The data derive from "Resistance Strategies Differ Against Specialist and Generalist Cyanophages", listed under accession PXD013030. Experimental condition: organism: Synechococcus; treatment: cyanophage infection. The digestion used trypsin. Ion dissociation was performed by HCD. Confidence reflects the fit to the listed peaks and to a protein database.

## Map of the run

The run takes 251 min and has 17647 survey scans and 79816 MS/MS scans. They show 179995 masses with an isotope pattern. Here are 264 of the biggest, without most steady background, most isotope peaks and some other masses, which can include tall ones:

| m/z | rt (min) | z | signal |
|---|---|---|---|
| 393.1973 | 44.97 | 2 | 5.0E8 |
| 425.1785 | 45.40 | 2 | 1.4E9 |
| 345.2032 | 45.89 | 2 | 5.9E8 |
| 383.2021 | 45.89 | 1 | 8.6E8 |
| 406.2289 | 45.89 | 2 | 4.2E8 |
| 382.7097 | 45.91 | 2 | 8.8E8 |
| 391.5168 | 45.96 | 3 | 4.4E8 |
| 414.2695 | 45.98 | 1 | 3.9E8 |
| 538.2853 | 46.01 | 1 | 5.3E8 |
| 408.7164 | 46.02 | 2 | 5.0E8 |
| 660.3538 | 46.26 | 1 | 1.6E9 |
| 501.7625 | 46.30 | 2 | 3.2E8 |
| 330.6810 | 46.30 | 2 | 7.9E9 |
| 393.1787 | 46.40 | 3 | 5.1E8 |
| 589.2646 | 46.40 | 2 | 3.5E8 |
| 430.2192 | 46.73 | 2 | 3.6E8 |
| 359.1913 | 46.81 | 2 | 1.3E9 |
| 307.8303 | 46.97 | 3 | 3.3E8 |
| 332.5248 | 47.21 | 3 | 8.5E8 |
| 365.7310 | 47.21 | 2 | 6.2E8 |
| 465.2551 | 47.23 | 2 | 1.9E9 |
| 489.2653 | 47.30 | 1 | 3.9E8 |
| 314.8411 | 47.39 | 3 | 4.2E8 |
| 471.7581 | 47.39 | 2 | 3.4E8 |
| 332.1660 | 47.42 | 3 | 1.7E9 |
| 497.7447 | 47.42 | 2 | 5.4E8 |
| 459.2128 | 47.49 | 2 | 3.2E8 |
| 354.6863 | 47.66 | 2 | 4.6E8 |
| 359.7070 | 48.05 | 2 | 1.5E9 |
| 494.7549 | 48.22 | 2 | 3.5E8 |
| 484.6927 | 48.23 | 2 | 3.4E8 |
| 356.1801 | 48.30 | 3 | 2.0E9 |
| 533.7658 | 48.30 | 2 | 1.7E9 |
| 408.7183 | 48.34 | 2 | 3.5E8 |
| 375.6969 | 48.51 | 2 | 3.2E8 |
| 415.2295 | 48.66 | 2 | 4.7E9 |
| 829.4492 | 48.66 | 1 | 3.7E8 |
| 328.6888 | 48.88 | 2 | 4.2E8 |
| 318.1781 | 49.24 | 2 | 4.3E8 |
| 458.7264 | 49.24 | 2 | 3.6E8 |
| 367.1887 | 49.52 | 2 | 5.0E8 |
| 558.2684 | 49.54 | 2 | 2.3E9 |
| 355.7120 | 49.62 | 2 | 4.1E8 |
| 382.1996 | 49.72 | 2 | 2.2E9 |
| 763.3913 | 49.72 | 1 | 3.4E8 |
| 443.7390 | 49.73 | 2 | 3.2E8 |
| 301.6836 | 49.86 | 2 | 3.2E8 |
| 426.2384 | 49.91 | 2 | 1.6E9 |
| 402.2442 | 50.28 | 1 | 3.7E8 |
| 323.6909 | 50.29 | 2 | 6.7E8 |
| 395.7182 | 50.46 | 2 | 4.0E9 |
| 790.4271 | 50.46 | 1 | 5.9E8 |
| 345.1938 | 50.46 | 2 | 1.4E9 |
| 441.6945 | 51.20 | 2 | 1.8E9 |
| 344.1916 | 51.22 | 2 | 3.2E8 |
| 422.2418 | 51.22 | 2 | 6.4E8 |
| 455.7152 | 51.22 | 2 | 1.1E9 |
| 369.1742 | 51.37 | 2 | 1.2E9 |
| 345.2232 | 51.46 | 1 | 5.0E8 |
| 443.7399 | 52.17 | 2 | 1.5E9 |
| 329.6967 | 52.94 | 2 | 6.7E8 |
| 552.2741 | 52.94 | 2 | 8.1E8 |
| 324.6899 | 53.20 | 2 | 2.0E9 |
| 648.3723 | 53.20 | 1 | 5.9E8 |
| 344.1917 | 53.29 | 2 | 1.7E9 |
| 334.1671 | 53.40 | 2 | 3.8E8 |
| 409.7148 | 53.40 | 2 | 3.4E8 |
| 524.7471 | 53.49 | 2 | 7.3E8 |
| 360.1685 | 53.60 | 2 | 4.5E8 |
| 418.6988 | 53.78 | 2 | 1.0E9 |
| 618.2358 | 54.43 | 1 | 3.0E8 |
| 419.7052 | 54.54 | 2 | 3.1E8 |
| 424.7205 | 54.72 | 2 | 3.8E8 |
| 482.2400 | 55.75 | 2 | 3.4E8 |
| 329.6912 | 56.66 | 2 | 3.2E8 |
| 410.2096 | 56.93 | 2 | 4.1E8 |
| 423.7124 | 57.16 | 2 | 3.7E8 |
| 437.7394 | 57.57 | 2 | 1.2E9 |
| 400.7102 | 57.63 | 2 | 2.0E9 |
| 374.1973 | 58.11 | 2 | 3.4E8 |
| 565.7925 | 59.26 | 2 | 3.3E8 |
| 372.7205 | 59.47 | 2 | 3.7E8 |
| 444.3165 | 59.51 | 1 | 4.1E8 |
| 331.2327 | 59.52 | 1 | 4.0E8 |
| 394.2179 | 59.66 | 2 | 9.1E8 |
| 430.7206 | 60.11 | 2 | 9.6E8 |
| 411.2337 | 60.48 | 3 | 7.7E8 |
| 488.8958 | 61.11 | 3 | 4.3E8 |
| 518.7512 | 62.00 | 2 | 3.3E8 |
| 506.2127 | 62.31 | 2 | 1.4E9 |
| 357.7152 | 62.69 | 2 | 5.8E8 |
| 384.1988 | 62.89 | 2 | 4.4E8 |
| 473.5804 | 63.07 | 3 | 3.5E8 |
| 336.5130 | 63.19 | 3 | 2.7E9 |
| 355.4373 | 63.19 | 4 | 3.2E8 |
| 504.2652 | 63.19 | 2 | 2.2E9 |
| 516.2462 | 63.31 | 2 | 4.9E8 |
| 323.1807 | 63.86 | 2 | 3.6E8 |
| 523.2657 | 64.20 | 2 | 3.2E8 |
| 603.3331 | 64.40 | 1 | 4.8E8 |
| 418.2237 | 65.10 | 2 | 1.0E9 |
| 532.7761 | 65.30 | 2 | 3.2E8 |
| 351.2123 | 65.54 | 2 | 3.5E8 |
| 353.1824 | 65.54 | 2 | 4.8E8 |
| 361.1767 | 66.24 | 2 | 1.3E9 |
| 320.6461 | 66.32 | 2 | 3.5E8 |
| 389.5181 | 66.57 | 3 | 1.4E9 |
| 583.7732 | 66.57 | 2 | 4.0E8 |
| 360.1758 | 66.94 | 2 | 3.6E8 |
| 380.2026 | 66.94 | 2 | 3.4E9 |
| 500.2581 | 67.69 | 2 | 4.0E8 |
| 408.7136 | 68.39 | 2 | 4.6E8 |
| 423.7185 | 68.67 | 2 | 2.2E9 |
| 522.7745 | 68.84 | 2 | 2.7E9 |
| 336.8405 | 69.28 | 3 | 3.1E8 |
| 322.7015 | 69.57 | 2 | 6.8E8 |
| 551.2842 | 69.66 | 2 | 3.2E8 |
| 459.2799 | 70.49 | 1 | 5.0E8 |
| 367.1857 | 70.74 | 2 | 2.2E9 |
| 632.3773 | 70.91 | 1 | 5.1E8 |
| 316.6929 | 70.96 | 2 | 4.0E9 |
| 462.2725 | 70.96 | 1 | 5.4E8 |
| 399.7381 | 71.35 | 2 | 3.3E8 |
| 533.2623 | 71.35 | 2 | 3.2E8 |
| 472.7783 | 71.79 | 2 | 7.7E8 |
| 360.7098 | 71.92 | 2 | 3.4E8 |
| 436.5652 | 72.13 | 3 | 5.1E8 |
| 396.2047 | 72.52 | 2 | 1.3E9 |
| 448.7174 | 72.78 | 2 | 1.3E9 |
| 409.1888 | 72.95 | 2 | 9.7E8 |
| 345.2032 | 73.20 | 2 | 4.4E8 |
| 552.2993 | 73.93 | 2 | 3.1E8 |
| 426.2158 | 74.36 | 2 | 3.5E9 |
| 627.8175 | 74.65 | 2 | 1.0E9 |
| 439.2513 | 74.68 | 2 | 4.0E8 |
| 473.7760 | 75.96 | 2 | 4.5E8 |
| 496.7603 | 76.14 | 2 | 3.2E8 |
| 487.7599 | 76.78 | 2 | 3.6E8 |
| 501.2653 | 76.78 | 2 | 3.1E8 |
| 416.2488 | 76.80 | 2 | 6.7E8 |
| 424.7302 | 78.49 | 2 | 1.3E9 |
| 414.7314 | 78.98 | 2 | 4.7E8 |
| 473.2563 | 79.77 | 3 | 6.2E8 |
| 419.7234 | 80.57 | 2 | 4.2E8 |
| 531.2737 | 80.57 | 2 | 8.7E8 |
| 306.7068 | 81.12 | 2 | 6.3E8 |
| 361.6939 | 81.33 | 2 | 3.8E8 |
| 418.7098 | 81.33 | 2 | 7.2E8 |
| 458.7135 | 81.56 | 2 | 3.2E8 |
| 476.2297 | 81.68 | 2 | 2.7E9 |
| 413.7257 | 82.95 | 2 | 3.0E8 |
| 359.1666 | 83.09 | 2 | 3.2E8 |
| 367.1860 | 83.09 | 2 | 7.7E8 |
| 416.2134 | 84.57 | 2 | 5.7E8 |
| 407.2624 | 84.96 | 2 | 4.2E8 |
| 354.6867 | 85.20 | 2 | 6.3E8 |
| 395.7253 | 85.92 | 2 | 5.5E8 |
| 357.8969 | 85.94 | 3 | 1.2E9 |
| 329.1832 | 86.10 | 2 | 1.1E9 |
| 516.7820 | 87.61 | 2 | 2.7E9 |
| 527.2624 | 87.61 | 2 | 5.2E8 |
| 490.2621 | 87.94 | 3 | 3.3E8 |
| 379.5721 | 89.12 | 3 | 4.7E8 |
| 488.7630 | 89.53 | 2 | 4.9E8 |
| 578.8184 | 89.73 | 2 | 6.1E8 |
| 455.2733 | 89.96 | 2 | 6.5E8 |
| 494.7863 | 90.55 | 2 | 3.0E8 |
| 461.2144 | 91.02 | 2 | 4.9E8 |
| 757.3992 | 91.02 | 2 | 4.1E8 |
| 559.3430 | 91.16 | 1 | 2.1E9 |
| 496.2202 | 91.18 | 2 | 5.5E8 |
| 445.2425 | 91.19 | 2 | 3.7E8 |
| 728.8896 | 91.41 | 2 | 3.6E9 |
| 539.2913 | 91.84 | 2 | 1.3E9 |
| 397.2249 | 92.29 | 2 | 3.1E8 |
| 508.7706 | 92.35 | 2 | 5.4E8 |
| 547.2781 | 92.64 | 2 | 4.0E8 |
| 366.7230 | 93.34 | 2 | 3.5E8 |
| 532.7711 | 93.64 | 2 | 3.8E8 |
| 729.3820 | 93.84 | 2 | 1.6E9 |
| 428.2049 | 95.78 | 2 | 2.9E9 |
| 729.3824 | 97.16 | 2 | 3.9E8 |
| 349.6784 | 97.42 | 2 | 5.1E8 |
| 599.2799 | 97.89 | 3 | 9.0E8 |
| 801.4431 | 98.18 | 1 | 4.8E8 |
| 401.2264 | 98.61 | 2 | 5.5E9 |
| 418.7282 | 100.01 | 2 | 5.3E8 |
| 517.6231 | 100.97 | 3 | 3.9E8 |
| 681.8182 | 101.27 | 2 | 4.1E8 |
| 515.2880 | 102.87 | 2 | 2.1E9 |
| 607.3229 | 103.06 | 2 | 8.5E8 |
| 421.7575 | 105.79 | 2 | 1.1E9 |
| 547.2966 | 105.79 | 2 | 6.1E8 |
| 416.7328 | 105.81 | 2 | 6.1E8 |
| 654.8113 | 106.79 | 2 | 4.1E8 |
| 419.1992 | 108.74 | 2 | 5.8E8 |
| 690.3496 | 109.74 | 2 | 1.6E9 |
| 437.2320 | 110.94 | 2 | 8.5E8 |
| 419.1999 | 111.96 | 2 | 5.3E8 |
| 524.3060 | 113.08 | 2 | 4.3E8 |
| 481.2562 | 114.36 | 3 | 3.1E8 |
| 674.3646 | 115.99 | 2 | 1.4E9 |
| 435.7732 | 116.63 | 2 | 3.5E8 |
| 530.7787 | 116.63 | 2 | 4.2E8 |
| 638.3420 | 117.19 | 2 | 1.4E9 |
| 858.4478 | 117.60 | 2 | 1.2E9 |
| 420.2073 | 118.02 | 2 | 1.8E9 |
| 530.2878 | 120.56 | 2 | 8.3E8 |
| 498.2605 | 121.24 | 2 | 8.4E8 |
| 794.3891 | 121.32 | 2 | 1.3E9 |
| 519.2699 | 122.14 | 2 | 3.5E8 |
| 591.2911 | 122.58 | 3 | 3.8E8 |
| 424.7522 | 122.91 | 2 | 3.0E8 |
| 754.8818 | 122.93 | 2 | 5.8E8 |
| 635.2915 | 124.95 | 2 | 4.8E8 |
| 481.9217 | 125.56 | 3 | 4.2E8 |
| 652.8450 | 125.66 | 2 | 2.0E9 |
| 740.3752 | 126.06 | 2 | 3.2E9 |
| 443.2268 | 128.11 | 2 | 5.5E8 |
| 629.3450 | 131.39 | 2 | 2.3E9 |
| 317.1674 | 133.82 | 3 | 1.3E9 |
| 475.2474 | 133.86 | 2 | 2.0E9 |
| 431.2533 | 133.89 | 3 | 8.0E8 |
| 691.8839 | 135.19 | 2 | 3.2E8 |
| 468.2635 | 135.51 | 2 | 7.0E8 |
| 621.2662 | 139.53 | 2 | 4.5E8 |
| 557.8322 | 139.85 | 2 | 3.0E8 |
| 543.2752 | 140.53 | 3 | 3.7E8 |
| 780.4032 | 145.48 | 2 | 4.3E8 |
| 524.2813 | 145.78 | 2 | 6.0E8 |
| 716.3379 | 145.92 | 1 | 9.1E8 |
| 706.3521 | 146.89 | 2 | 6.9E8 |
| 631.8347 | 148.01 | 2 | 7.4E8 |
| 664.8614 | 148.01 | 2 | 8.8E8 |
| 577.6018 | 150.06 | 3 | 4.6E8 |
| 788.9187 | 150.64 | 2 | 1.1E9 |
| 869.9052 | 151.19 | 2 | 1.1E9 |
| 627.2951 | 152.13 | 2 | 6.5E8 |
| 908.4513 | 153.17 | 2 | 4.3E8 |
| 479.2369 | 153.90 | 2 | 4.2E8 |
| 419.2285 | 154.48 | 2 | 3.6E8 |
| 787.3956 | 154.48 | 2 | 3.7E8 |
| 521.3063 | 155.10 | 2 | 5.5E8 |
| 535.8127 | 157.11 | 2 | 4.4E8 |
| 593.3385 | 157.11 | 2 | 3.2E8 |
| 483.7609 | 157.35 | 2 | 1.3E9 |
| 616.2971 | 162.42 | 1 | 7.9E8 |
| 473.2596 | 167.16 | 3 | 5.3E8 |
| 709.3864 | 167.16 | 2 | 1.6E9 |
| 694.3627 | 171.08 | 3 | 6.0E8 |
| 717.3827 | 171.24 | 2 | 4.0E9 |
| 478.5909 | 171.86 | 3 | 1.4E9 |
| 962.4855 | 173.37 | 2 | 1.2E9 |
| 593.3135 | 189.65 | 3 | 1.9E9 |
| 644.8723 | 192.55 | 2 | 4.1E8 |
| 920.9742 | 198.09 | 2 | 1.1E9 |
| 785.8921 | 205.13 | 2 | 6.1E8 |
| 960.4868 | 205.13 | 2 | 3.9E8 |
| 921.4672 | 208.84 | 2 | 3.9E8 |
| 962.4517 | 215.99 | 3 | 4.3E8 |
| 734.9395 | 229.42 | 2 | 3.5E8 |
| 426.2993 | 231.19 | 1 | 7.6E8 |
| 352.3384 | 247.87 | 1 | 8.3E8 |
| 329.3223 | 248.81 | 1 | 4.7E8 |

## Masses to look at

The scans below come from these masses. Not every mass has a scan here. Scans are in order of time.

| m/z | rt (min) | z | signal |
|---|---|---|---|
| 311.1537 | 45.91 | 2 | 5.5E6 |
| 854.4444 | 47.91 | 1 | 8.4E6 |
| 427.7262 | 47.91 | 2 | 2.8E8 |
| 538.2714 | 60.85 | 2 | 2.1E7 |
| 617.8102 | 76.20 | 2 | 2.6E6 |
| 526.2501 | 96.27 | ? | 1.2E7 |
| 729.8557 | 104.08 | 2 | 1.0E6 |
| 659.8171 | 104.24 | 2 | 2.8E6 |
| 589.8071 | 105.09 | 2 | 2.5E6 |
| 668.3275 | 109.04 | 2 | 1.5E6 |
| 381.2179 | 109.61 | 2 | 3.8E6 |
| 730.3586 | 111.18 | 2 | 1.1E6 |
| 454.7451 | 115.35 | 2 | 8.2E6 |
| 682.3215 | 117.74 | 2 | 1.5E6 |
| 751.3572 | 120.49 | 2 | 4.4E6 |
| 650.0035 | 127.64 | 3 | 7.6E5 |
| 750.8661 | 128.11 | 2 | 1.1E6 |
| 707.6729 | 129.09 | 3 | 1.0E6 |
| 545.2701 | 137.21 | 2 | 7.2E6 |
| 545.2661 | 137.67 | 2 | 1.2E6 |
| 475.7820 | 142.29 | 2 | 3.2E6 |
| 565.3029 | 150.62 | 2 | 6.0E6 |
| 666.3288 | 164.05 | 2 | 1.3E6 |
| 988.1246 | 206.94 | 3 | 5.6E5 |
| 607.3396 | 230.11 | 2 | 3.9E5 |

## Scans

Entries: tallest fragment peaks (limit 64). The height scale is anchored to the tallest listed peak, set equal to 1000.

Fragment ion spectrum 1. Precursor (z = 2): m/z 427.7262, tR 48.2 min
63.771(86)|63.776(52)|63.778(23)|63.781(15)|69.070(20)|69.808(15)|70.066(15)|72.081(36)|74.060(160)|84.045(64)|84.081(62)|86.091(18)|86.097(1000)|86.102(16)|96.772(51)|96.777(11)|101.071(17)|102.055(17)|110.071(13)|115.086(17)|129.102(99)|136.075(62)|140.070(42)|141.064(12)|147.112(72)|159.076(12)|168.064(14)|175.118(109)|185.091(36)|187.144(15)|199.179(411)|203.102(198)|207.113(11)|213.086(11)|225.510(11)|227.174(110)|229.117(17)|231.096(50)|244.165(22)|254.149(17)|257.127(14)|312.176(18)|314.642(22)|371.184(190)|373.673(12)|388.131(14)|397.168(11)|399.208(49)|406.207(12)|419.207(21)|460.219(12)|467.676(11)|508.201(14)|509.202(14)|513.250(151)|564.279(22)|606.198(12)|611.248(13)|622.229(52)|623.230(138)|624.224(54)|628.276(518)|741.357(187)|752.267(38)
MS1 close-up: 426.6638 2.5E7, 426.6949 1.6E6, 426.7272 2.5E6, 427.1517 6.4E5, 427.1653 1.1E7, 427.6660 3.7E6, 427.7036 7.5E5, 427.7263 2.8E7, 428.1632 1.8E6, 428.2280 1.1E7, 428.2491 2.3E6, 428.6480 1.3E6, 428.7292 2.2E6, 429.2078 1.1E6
Peak labels:
y1 +R	175.118
y2 +H	312.176
y3 +S	399.208
y4 +N	513.250
y4(2+)	257.127
y5 +D	628.276
y5(2+)	314.642
y6 +L	741.357
y6(2+)	371.184
b2 +IL	227.174
y5-NH3	611.248
a2	199.179
int. LD	229.117
imm(L/I)	86.097
imm(H)	110.071
Possible identities:
1. ILDNSHR | secure

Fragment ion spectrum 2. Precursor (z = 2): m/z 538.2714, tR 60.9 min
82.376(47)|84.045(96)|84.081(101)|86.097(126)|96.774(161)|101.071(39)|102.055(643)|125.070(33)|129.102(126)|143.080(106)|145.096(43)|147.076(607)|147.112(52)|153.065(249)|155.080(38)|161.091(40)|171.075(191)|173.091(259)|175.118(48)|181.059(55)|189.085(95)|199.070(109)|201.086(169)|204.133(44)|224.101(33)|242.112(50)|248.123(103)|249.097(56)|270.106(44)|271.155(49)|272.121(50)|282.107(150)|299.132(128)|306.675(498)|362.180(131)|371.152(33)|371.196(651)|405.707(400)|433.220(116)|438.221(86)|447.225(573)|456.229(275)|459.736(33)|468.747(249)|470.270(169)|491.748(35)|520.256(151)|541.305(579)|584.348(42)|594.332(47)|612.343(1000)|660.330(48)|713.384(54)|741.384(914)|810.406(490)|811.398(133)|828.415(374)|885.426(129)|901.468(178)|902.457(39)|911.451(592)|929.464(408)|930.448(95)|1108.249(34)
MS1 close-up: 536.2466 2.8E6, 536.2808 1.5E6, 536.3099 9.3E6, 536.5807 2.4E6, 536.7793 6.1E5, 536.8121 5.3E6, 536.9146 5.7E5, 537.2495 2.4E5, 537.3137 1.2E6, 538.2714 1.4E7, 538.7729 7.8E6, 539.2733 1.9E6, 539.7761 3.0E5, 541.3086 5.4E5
Peak labels:
y2 +AG	147.076
y3 +T	248.123
b4	470.270
b5 +A	541.305
b5(2+)	271.155
b6 +A	612.343
b6(2+)	306.675
b7 +E	741.384
b7(2+)	371.196
b8 +S	828.415
b9 +T	929.464
b6-H2O	594.332
b8-H2O	810.406
b8-H2O(2+)	405.707
b9-H2O	911.451
b9-H2O(2+)	456.229
b10-H2O(2+)	491.748
a6	584.348
a9	901.468
int. AA	143.080
int. TA-CO	145.096
int. TA-H2O	155.080
int. ST-CO	161.091
int. ST-H2O	171.075
int. TA	173.091
int. ST	189.085
int. AE	201.086
int. AEA	272.121
imm(E-H2O)	84.045
imm(L/I)	86.097
imm(E)	102.055
Possible identities:
1. RLAEAAESTAG | secure

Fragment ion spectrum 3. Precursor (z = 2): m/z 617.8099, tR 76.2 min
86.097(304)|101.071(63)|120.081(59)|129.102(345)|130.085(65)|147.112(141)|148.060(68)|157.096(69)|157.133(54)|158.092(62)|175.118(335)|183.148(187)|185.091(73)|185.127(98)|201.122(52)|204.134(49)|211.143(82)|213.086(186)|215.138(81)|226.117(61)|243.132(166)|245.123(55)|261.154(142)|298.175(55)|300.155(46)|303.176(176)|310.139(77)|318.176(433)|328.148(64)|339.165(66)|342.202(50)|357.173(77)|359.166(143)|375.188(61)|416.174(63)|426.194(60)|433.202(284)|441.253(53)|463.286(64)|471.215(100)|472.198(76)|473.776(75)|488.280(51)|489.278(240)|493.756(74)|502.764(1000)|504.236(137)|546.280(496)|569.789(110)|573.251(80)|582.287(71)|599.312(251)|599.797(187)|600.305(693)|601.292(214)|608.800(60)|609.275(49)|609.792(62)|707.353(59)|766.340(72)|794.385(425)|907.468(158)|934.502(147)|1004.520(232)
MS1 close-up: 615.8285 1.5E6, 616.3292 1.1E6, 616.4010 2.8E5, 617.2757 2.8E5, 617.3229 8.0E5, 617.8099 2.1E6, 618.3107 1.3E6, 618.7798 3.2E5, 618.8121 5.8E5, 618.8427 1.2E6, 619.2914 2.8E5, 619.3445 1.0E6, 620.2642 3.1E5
Peak labels:
y1 +K	147.112
y4 +TSK	463.286
y6 +ED	707.353
y7 +S	794.385
y8 +I	907.468
y9 +P	1004.520
y9(2+)	502.764
y10(2+) +S	546.280
b3 +[+42.0106]-TSP	328.148
y1-H2O	129.102
y1-NH3	130.085
y9-H2O(2+)	493.756
b2-H2O	213.086
b3-H2O	310.139
a3	300.155
precursor-H2O(2+)	608.800
int. SPI	298.175
imm(L/I)	86.097
Possible identities:
1. [+42.0106]-TSPISEDTSKK | secure

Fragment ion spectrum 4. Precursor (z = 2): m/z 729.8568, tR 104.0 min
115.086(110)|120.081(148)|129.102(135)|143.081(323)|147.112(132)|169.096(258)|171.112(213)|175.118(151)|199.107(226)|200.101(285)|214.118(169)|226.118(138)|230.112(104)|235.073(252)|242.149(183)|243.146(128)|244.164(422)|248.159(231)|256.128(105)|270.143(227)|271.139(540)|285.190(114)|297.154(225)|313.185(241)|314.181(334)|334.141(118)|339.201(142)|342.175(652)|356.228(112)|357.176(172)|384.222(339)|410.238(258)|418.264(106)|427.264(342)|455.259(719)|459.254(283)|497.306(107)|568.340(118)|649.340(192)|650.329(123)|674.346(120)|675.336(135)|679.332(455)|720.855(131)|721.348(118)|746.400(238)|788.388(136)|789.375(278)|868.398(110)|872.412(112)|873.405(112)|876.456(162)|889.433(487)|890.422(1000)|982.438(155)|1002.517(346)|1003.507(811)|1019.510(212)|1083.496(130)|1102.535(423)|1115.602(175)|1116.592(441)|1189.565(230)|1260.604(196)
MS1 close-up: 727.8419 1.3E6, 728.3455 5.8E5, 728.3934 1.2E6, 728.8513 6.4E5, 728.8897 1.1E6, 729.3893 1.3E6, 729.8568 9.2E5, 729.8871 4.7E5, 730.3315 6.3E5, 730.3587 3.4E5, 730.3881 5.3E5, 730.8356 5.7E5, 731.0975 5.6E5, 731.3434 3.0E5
Peak labels: none
Possible identities: no reliable match

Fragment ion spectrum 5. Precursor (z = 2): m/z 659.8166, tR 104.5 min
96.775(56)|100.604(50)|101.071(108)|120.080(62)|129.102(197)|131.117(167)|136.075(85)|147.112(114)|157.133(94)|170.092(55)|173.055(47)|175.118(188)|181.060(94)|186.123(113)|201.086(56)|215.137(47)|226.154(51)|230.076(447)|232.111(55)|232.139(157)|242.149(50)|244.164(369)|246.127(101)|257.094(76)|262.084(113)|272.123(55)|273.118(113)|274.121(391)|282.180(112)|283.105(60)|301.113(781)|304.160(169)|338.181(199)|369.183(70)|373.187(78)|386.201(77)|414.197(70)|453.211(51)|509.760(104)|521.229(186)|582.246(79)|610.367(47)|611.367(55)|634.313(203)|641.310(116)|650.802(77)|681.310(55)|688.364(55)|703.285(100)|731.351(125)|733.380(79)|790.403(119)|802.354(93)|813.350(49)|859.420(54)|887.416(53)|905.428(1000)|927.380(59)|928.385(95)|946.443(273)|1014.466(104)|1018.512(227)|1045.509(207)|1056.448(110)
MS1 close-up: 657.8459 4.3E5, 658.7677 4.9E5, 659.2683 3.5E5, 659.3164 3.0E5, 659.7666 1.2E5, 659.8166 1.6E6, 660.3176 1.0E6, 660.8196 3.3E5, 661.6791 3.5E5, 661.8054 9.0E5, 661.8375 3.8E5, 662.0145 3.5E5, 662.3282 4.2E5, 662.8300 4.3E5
Peak labels:
y1 +K	147.112
y2 +P	244.164
y7	731.351
y9 +SQ	946.443
y10 +V	1045.509
b2 +LC[+57.0215]	274.121
b3 +V	373.187
y1-H2O	129.102
y2-H2O	226.154
a2	246.127
int. SQG	273.118
imm(Q)	101.071
Possible identities:
1. LC[+57.0215]VSQGSDLDPK | secure

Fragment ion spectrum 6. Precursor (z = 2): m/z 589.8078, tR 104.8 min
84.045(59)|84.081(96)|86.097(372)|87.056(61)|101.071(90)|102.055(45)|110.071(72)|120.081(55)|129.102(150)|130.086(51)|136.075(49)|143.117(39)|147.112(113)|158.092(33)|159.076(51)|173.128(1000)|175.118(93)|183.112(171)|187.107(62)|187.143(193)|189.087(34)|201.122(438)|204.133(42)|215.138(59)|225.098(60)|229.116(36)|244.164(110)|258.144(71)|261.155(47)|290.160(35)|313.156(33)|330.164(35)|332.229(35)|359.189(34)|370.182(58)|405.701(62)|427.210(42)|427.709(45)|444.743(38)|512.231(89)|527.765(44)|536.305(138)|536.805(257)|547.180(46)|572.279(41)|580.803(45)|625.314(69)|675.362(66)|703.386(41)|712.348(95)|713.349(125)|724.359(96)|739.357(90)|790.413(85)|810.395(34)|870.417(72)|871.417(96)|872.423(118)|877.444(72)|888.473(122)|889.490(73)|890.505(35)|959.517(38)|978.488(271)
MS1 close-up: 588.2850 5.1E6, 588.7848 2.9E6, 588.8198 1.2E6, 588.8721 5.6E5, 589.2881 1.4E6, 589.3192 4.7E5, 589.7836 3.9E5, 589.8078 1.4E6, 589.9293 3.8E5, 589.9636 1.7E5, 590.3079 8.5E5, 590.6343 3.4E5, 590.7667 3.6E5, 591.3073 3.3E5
Peak labels:
y1 +K	147.112
y2 +P	244.164
y8	790.413
y9 +S	877.444
y10 +T	978.488
b2 +TV	201.122
y1-H2O	129.102
y1-NH3	130.086
b2-H2O	183.112
a2	173.128
precursor-H2O(2+)	580.803
int. TG	159.076
int. TS	189.087
imm(K-NH3)	84.081
imm(L/I)	86.097
Possible identities:
1. TVTSSGMTGLPK | secure

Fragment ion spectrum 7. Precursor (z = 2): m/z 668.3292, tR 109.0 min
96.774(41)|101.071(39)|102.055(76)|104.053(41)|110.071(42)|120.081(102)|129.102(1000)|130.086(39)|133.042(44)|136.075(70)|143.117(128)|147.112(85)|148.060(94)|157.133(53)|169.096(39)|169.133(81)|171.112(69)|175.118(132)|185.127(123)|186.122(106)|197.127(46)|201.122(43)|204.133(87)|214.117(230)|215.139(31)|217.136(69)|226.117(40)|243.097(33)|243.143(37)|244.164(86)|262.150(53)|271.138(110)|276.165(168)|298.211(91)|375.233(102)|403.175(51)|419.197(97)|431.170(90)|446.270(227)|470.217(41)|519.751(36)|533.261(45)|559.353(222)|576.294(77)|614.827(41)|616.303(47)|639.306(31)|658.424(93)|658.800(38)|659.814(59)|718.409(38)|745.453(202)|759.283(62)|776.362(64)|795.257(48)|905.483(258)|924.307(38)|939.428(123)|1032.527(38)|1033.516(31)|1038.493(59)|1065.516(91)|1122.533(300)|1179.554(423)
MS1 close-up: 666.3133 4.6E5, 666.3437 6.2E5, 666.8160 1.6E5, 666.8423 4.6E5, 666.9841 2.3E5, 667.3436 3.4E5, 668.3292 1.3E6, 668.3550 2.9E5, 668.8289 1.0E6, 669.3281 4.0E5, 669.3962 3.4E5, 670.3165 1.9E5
Peak labels:
y1 +R	175.118
y2 +T	276.165
y3 +V	375.233
y4 +A	446.270
y5 +I	559.353
y6 +V	658.424
y7 +S	745.453
y8 +C[+57.0215]	905.483
y9 +C[+57.0215]	1065.516
y9(2+)	533.261
y10 +G	1122.533
y11 +G	1179.554
b2 +[+57.0215]-VG	214.117
b3 +G	271.138
b4 +C[+57.0215]	431.170
b7-H2O	759.283
a1	129.102
a2	186.122
a3	243.143
a4	403.175
precursor-NH3(2+)	659.814
int. AV-CO	143.117
int. IA-CO	157.133
int. AV	171.112
int. IA	185.127
int. VT	201.122
imm(C(cam))	133.042
Possible identities:
1. [+57.0215]-VGGC[+57.0215]C[+57.0215]SVIAVTR | probable

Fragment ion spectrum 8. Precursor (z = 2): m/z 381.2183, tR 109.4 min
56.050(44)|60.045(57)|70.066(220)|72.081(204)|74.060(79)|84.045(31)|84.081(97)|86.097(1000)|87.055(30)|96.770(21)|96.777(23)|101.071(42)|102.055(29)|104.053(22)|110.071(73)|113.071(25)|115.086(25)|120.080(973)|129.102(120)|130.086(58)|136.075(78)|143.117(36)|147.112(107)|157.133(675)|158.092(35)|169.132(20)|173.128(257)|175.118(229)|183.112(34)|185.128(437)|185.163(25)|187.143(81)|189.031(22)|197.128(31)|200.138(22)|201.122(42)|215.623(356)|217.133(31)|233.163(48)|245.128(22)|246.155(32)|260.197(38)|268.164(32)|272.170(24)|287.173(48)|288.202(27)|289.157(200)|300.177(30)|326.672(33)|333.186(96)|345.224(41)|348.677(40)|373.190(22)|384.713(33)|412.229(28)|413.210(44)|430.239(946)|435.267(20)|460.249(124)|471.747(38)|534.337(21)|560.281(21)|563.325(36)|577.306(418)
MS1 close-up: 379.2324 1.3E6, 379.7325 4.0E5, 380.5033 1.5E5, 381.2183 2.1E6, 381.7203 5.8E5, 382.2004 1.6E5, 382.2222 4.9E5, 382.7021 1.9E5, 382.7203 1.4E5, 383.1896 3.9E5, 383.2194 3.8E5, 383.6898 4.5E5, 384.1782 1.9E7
Peak labels:
y1 +R	175.118
y2 +A	246.155
y3 +S	333.186
y4 +P	430.239
y4(2+)	215.623
y5 +F	577.306
y5(2+)	289.157
b2 +AL	185.128
y1-NH3	158.092
y4-H2O	412.229
y4-NH3	413.210
y5-NH3	560.281
a2	157.133
int. FP-CO	217.133
int. FP	245.128
imm(S)	60.045
imm(P)	70.066
imm(L/I)	86.097
imm(F)	120.080
Possible identities:
1. ALFPSAR | secure

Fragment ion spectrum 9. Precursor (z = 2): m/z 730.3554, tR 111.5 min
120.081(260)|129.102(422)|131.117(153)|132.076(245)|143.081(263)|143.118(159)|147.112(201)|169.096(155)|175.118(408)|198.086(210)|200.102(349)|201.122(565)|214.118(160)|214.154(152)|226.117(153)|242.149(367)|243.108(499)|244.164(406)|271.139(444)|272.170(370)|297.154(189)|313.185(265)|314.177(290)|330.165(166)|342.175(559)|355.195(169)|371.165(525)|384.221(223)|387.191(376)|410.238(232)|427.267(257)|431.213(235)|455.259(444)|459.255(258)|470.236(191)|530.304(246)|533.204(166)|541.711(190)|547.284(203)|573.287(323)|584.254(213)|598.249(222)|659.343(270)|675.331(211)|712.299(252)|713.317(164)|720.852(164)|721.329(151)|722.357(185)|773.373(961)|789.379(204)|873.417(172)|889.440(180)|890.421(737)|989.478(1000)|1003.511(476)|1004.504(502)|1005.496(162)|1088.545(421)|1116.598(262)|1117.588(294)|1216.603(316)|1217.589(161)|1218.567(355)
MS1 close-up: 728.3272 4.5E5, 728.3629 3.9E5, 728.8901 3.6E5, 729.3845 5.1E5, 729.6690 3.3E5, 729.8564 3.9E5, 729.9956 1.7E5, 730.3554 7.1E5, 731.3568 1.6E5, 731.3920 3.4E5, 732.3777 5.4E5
Peak labels: none
Possible identities: none found

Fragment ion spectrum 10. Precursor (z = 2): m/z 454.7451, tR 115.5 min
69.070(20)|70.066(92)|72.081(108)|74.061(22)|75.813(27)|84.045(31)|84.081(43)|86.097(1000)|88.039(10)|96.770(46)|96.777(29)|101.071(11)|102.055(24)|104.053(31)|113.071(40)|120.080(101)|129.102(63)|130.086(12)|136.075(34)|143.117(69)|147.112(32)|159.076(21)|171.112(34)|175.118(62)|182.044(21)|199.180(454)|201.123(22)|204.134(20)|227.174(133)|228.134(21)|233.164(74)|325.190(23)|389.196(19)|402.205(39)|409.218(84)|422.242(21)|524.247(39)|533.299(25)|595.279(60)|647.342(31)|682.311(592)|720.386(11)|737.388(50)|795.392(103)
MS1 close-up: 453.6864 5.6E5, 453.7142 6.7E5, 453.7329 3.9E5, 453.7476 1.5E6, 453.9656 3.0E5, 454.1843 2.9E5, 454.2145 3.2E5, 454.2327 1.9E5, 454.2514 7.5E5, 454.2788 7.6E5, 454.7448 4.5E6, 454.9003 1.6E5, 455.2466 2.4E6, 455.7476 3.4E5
Peak labels:
y1 +R	175.118
y3 +FS	409.218
y4 +D	524.247
y5 +A	595.279
y6 +S	682.311
y7 +L	795.392
b2 +IL	227.174
b6	647.342
y7-H2O(2+)	389.196
a2	199.180
int. SA	159.076
int. LS	201.123
imm(L/I)	86.097
imm(D)	88.039
imm(F)	120.080
Possible identities:
1. ILSADFSR | secure

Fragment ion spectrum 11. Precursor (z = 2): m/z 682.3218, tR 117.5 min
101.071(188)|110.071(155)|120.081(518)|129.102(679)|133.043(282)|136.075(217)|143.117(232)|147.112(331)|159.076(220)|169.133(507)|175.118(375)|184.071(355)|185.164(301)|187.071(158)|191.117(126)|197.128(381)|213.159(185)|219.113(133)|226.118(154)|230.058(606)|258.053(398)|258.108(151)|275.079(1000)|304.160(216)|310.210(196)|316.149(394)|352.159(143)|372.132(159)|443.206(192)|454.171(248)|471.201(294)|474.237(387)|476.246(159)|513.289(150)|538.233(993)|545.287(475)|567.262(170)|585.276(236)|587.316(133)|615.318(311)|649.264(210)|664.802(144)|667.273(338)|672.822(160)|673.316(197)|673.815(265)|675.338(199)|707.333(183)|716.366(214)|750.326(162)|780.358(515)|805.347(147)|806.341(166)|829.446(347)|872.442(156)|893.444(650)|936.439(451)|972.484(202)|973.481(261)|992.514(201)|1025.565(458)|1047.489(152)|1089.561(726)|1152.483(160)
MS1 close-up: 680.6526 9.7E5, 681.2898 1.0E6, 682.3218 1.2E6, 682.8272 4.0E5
Peak labels:
y1 +K	147.112
y4 +PM[+15.9949]M[+15.9949]	538.233
y5 +E	667.273
y6 +L	780.358
y7 +L	893.444
y8 +V	992.514
y9 +P	1089.561
y9(2+)	545.287
b2 +C[+57.0215]N	275.079
b3 +P	372.132
b4 +V	471.201
y1-H2O	129.102
y4-CH4SO	474.237
y5-H2O	649.264
y6-CH4SO	716.366
y7-CH4SO	829.446
y9-CH4SO	1025.565
y9-CH4SO(2+)	513.289
b2-NH3	258.053
b4-NH3	454.171
b5-NH3	567.262
a1	133.043
a4	443.206
precursor-H2O(2+)	673.316
int. PVL	310.210
precursor-H2O(2+)+i	673.815
Possible identities:
1. C[+57.0215]NPVLLEPM[+15.9949]M[+15.9949]K | secure

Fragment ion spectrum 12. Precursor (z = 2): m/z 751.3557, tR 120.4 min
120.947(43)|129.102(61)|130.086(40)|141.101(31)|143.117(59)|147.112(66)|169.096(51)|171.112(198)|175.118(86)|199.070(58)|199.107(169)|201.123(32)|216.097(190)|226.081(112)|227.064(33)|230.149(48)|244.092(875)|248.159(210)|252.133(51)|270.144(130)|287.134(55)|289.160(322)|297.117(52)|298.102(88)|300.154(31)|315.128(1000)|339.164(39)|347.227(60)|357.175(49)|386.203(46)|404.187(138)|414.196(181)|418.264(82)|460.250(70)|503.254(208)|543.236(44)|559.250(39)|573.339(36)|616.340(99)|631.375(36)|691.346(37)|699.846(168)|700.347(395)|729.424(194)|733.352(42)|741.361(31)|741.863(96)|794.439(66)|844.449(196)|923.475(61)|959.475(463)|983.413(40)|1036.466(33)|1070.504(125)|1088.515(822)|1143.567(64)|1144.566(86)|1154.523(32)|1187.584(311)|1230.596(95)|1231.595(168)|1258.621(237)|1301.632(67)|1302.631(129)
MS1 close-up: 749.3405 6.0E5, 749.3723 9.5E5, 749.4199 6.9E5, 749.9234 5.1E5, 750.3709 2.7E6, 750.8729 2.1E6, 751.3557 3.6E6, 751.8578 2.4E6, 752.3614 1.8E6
Peak labels:
y1 +R	175.118
y2 +N	289.160
y3 +D	404.187
y4 +V	503.254
y5 +I	616.340
y6 +L	729.424
y7 +D	844.449
y8 +N[+0.9840]	959.475
y9 +E	1088.515
y10 +V	1187.584
y11 +A	1258.621
b2 +NE	244.092
b3 +A	315.128
b4 +V	414.196
b5 +E	543.236
y9-H2O	1070.504
b2-H2O	226.081
b2-NH3	227.064
b3-H2O	297.117
b3-NH3	298.102
a2	216.097
a3	287.134
a4	386.203
int. AV-CO	143.117
int. AV	171.112
int. EAV	300.154
Possible identities:
1. NEAVEN[+0.9840]DLIVDNR | secure

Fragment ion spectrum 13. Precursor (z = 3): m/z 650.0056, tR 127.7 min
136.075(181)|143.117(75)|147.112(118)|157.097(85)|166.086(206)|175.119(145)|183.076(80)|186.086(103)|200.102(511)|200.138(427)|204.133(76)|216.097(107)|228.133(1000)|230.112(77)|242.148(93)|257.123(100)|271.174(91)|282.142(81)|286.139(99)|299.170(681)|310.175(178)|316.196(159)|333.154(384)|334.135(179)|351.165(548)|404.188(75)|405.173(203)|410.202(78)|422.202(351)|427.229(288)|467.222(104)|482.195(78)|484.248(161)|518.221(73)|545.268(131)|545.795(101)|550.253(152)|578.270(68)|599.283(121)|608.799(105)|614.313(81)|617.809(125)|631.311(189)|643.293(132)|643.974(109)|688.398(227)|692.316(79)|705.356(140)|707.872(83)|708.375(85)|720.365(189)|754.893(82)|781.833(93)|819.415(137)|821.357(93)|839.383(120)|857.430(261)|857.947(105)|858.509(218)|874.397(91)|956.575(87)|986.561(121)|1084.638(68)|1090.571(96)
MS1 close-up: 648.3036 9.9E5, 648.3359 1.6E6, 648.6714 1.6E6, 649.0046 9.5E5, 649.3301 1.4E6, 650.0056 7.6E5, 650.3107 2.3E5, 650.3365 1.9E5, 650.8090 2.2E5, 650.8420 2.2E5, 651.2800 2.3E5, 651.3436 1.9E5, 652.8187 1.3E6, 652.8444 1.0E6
Peak labels:
y1 +K	147.112
y2 +Y	310.175
y9	1090.571
y9(2+)	545.795
b6	720.365
b7 +H	857.430
b10(2+) +PDQ	599.283
b12(2+) +VL	705.356
b13(2+) +V	754.893
b14(2+) +E	819.415
imm(Y)	136.075
Possible identities:
1. RIYATDHPDQVLVEYK selected as M+1 | favoured

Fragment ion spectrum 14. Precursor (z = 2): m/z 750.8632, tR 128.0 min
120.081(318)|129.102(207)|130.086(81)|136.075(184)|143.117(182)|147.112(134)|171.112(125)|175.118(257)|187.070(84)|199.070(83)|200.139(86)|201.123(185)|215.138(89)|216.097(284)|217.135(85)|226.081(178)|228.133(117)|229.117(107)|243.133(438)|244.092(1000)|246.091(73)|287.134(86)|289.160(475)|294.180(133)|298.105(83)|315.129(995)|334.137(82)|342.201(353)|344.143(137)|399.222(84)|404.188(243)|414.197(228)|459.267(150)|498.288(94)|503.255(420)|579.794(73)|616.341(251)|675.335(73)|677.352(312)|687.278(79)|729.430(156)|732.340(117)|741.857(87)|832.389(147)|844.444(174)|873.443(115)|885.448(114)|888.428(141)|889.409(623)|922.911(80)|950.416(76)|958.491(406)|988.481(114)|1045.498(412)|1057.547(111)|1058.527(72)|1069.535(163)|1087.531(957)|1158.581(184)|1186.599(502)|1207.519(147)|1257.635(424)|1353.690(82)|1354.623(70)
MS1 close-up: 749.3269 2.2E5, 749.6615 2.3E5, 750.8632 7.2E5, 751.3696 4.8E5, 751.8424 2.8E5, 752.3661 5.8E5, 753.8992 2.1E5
Against scan 12, the neutral mass is about 0.98 Da lighter. Shared peaks include that scan's b3, b4, y1, y2, y3, y4, y5 and y7. Moved by the same mass: that scan's y8 to 958.491, y9 to 1087.531, y10 to 1186.599, y11 to 1257.635.
Peak labels:
y1 +R	175.118
y2 +N	289.160
y3 +D	404.188
y4 +V	503.255
y5 +I	616.341
y7 +DL	844.444
y8 +N	958.491
y9 +E	1087.531
y10 +V	1186.599
y11 +A	1257.635
b2 +NE	244.092
b3 +A	315.129
b4 +V	414.197
b2-H2O	226.081
b3-NH3	298.105
a2	216.097
a3	287.134
precursor-H2O(2+)	741.857
int. AV-CO	143.117
int. AV	171.112
int. VE-CO	201.123
int. VE	229.117
int. DLI	342.201
Possible identities:
1. NEAVENDLIVDNR | secure

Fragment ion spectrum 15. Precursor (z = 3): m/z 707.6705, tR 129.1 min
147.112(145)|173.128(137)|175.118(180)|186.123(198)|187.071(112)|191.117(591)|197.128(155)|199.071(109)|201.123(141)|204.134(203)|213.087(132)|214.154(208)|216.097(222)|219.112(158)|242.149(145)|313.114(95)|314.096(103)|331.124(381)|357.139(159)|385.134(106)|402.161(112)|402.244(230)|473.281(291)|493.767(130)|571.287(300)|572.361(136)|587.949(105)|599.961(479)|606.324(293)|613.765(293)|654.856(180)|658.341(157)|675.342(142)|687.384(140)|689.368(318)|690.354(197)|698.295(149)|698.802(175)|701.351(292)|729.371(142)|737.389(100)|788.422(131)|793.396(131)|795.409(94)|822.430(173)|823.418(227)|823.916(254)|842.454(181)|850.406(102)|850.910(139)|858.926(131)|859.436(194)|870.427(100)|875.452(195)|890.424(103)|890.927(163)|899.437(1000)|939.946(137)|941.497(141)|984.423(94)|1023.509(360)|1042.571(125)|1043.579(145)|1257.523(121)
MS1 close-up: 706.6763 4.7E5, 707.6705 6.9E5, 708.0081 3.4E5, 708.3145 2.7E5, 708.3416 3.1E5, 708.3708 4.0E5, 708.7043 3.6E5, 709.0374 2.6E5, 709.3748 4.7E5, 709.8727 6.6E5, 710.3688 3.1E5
Peak labels: none
Possible identities: no reliable match

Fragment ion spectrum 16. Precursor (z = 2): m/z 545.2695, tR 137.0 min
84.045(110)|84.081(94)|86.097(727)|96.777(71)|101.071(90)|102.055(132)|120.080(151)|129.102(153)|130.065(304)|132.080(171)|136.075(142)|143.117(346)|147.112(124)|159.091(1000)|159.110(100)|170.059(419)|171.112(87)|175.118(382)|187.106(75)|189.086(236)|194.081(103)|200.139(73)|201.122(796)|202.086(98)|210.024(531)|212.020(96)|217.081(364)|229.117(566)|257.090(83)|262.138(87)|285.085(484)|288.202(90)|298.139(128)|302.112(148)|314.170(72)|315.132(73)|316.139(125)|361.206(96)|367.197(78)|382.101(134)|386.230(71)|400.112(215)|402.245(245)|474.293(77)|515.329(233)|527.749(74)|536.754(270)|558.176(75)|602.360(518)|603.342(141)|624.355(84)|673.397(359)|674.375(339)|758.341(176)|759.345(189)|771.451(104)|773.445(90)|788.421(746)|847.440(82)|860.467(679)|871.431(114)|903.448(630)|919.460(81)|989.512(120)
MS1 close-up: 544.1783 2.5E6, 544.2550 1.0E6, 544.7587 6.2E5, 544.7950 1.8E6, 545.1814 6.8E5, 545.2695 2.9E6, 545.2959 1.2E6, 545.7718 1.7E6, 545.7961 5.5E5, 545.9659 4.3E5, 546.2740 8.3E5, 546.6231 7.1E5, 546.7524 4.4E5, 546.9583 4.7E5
Peak labels:
y1 +R	175.118
y2 +I	288.202
y3 +N	402.245
y4 +I	515.329
y5 +S	602.360
y6 +A	673.397
y7 +D	788.421
y8 +D	903.448
b2 +WD	302.112
precursor-NH3(2+)	536.754
imm(L/I)	86.097
imm(W)	159.091
Possible identities:
1. WDDASINIR | secure

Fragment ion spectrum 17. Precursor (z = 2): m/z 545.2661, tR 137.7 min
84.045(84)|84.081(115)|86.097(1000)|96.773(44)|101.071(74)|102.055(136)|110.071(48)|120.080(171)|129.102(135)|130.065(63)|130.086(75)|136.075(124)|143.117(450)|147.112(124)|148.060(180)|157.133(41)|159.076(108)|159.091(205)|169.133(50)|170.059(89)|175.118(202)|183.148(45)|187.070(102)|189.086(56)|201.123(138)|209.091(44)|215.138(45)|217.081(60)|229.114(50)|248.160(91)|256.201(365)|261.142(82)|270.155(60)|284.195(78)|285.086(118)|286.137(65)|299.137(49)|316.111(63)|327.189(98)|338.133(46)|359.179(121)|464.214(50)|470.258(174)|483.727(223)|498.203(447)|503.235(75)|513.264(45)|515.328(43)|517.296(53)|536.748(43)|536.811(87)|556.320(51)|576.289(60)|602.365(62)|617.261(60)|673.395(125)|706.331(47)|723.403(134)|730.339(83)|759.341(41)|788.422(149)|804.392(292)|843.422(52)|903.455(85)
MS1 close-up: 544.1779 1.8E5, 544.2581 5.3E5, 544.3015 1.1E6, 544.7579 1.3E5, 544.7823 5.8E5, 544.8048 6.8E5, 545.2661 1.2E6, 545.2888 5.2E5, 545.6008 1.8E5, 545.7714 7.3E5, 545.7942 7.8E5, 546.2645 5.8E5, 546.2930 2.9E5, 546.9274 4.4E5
Same precursor as scan 16. The peaks in common include scan 16's y1, y4, y5, y6, y7 and y8.
Peak labels:
y1 +R	175.118
y4 +INI	515.328
y5 +S	602.365
y6 +A	673.395
y7 +D	788.422
y8 +D	903.455
precursor-NH3(2+)	536.748
imm(L/I)	86.097
imm(W)	159.091
Possible identities:
1. WDDASINIR | secure

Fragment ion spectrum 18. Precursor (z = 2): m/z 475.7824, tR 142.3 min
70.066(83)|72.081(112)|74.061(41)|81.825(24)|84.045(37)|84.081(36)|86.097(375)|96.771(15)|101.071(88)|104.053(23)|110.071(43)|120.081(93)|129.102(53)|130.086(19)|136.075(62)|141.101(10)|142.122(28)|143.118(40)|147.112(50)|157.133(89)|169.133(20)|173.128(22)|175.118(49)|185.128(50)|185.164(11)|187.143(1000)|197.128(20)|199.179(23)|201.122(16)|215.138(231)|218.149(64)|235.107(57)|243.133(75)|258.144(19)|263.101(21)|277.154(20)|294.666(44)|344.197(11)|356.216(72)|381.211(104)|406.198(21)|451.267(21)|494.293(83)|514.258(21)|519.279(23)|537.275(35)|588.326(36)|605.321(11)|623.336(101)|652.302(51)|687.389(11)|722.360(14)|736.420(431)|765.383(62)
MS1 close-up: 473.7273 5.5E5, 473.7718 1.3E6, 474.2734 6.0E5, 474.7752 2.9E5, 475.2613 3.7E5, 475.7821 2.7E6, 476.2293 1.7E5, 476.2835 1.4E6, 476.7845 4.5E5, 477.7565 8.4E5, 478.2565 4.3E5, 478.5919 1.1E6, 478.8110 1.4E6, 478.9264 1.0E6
Peak labels:
y1 +K	147.112
y2 +A	218.149
y3 +Y	381.211
y4 +I	494.293
y5 +E	623.336
y6 +L	736.420
b2 +TI	215.138
y1-H2O	129.102
y1-NH3	130.086
y2-NH3	201.122
y5-H2O	605.321
b2-H2O	197.128
a1	74.061
a2	187.143
int. YA	235.107
int. LE	243.133
int. IY	277.154
int. ILE	356.216
int. EIY	406.198
int. LEIY	519.279
imm(E-H2O)	84.045
imm(K-NH3)	84.081
imm(L/I)	86.097
imm(Y)	136.075
Possible identities:
1. TILEIYAK | secure

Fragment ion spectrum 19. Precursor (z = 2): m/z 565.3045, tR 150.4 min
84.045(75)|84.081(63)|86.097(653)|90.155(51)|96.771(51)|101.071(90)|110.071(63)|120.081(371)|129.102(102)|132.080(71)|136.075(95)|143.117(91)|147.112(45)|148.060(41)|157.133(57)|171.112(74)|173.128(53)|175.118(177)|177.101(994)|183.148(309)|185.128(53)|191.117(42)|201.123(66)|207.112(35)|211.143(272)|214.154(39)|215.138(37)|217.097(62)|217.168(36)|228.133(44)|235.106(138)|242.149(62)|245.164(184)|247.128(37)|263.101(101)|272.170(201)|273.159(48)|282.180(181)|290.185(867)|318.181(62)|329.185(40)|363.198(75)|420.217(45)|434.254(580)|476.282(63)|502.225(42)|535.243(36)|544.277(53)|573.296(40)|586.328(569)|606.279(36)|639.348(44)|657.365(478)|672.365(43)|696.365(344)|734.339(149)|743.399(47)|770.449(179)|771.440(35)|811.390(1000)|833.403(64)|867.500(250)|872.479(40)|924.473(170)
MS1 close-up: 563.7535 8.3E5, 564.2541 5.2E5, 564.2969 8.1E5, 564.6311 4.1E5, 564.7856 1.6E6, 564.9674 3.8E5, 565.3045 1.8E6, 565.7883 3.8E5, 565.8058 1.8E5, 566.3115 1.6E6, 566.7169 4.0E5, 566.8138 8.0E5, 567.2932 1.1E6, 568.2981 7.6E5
Peak labels:
y1 +R	175.118
y5	586.328
y6 +A	657.365
y6(2+)	329.185
y7 +L	770.449
y8 +P	867.500
y8(2+)	434.254
b2 +FD	263.101
b5 +PLA	544.277
y6-H2O	639.348
a2	235.106
int. PLA	282.180
imm(L/I)	86.097
imm(F)	120.081
Possible identities:
1. FDPLAPNSLR | secure

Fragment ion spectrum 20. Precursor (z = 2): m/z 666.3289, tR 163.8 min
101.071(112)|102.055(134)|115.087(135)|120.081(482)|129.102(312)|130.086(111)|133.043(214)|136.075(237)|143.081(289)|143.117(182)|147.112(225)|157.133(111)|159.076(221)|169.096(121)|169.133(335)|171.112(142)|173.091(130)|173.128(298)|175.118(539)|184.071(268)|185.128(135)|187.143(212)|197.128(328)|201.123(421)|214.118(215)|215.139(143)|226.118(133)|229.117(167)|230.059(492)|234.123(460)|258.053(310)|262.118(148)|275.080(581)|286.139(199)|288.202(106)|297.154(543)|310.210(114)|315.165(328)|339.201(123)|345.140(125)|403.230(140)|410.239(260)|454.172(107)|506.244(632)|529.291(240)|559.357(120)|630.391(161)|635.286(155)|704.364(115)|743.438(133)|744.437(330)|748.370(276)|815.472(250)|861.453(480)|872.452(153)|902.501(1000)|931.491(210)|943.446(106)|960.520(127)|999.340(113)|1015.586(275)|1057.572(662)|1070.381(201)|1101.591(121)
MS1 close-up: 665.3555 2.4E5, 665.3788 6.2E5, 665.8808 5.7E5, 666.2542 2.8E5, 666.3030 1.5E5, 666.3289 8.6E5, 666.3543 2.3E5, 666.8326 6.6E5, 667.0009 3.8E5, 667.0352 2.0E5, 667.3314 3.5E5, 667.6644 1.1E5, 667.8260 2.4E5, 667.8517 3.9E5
Against scan 11, this peptide measures about 31.99 Da lighter. The peaks in common include that scan's b2 and y1. Shifted by that mass: scan 11's y4 to 506.244, y5 to 635.286, y6 to 748.370, y7 to 861.453, y8 to 960.520.
Peak labels:
y1 +K	147.112
y4 +PMM	506.244
y5 +E	635.286
y6 +L	748.370
y7 +L	861.453
y8 +V	960.520
y9 +P	1057.572
y9(2+)	529.291
b2 +C[+57.0215]N	275.080
y1-H2O	129.102
y1-NH3	130.086
b2-NH3	258.053
b4-NH3	454.172
a1	133.043
int. PVL	310.210
imm(E)	102.055
Possible identities:
1. C[+57.0215]NPVLLEPMMK | secure
Likely also present: AAATISANASAIIR (2+, m/z 665.38): b2 143.081, y1 175.118, b3 214.118, y2 288.202, b4 315.165, y5 559.357, y6 630.391, y7 744.437, y8 815.472, y9 902.501, y10 1015.586

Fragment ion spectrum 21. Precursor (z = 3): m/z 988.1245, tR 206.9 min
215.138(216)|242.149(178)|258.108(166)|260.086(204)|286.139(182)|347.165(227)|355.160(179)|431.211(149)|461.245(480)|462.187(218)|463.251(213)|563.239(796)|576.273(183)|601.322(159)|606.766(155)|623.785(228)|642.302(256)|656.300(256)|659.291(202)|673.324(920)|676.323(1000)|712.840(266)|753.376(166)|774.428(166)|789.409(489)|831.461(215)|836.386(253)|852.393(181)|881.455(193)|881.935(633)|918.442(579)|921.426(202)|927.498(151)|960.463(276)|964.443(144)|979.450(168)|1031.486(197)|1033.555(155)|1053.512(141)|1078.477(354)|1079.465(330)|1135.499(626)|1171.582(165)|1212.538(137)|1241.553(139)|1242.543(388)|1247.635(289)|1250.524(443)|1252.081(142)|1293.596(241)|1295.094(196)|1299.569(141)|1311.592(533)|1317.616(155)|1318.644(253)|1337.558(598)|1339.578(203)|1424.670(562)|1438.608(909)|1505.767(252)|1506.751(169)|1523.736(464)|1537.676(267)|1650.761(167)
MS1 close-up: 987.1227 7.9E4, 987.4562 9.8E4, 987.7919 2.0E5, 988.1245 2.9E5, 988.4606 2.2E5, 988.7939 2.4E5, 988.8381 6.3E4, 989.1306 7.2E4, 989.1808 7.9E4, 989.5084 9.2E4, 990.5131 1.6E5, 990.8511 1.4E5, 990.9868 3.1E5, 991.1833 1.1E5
Peak labels:
y3 +RGD	347.165
y4 +D	462.187
y5 +T	563.239
y6 +L	676.323
y7 +I	789.409
y8 +E	918.442
y9 +C[+57.0215]	1078.477
y10 +G	1135.499
y11 +D	1250.524
y12 +S	1337.558
y13 +T	1438.608
y14 +V	1537.676
y15 +L	1650.761
y23(2+)	1295.094
b3 +DGS	260.086
b7	659.291
b11	1212.538
b11(2+)	606.766
b12 +V	1311.592
b12(2+)	656.300
b13 +L	1424.670
b13(2+)	712.840
b14 +V	1523.736
b4-H2O	355.160
b12-H2O	1293.596
b14-H2O(2+)	753.376
b24-NH3(2+)	1299.569
int. LT	215.138
Possible identities:
1. DGSLSAQWEHTVLVTSDGC[+57.0215]EILTDRGD selected as M+1 | secure

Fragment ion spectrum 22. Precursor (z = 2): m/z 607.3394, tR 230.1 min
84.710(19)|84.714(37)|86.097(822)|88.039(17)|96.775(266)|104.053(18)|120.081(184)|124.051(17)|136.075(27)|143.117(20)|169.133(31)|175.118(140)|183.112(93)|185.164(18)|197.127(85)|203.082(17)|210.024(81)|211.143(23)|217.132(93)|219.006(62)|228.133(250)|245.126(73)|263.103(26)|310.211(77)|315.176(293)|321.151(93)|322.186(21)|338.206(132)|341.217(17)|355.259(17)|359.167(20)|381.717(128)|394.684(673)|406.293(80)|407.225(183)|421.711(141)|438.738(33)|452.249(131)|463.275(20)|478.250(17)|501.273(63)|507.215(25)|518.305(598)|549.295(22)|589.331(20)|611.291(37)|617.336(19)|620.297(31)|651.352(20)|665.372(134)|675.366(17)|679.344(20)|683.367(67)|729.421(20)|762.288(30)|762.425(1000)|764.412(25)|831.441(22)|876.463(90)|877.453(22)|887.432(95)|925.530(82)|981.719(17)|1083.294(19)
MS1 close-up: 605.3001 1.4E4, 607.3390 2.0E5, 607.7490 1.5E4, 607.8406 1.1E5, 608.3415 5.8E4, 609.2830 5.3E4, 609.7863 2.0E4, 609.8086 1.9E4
Peak labels:
y1 +R	175.118
y2 +F	322.186
y4 +PV	518.305
y5 +F	665.372
y6 +P	762.425
y6(2+)	381.717
y7 +N	876.463
y7(2+)	438.738
b3 +[-17.0265]-QLL	338.206
b4 +N	452.249
b5 +P	549.295
b6-NH3	679.344
a2	197.127
a3	310.211
int. PF-CO	217.132
int. LN	228.133
int. PF	245.126
int. LLN	341.217
int. NPF	359.167
imm(L/I)	86.097
imm(F)	120.081
Possible identities:
1. [-17.0265]-QLLNPFPVFR | secure

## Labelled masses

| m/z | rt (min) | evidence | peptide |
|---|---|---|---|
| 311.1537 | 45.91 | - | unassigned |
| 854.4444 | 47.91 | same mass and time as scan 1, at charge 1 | ILDNSHR |
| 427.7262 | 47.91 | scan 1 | ILDNSHR |
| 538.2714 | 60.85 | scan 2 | RLAEAAESTAG |
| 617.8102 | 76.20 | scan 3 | [+42.0106]-TSPISEDTSKK |
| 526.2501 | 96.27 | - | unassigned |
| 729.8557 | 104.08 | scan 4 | unassigned |
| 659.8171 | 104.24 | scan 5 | LC[+57.0215]VSQGSDLDPK |
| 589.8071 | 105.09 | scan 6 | TVTSSGMTGLPK |
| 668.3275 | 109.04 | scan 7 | [+57.0215]-VGGC[+57.0215]C[+57.0215]SVIAVTR |
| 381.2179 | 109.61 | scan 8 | ALFPSAR |
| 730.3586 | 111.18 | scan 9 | unassigned |
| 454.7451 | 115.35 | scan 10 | ILSADFSR |
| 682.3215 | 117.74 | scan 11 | C[+57.0215]NPVLLEPM[+15.9949]M[+15.9949]K |
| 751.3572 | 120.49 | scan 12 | NEAVEN[+0.9840]DLIVDNR |
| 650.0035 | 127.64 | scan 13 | RIYATDHPDQVLVEYK selected as M+1 (uncertain) |
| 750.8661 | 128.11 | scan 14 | NEAVENDLIVDNR |
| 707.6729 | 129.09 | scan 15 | unassigned |
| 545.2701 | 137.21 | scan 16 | WDDASINIR |
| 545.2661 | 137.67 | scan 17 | WDDASINIR |
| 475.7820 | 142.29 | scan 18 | TILEIYAK |
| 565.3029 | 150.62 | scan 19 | FDPLAPNSLR |
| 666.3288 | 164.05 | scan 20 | C[+57.0215]NPVLLEPMMK |
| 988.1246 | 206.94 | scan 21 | DGSLSAQWEHTVLVTSDGC[+57.0215]EILTDRGD selected as M+1 |
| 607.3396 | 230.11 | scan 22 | [-17.0265]-QLLNPFPVFR |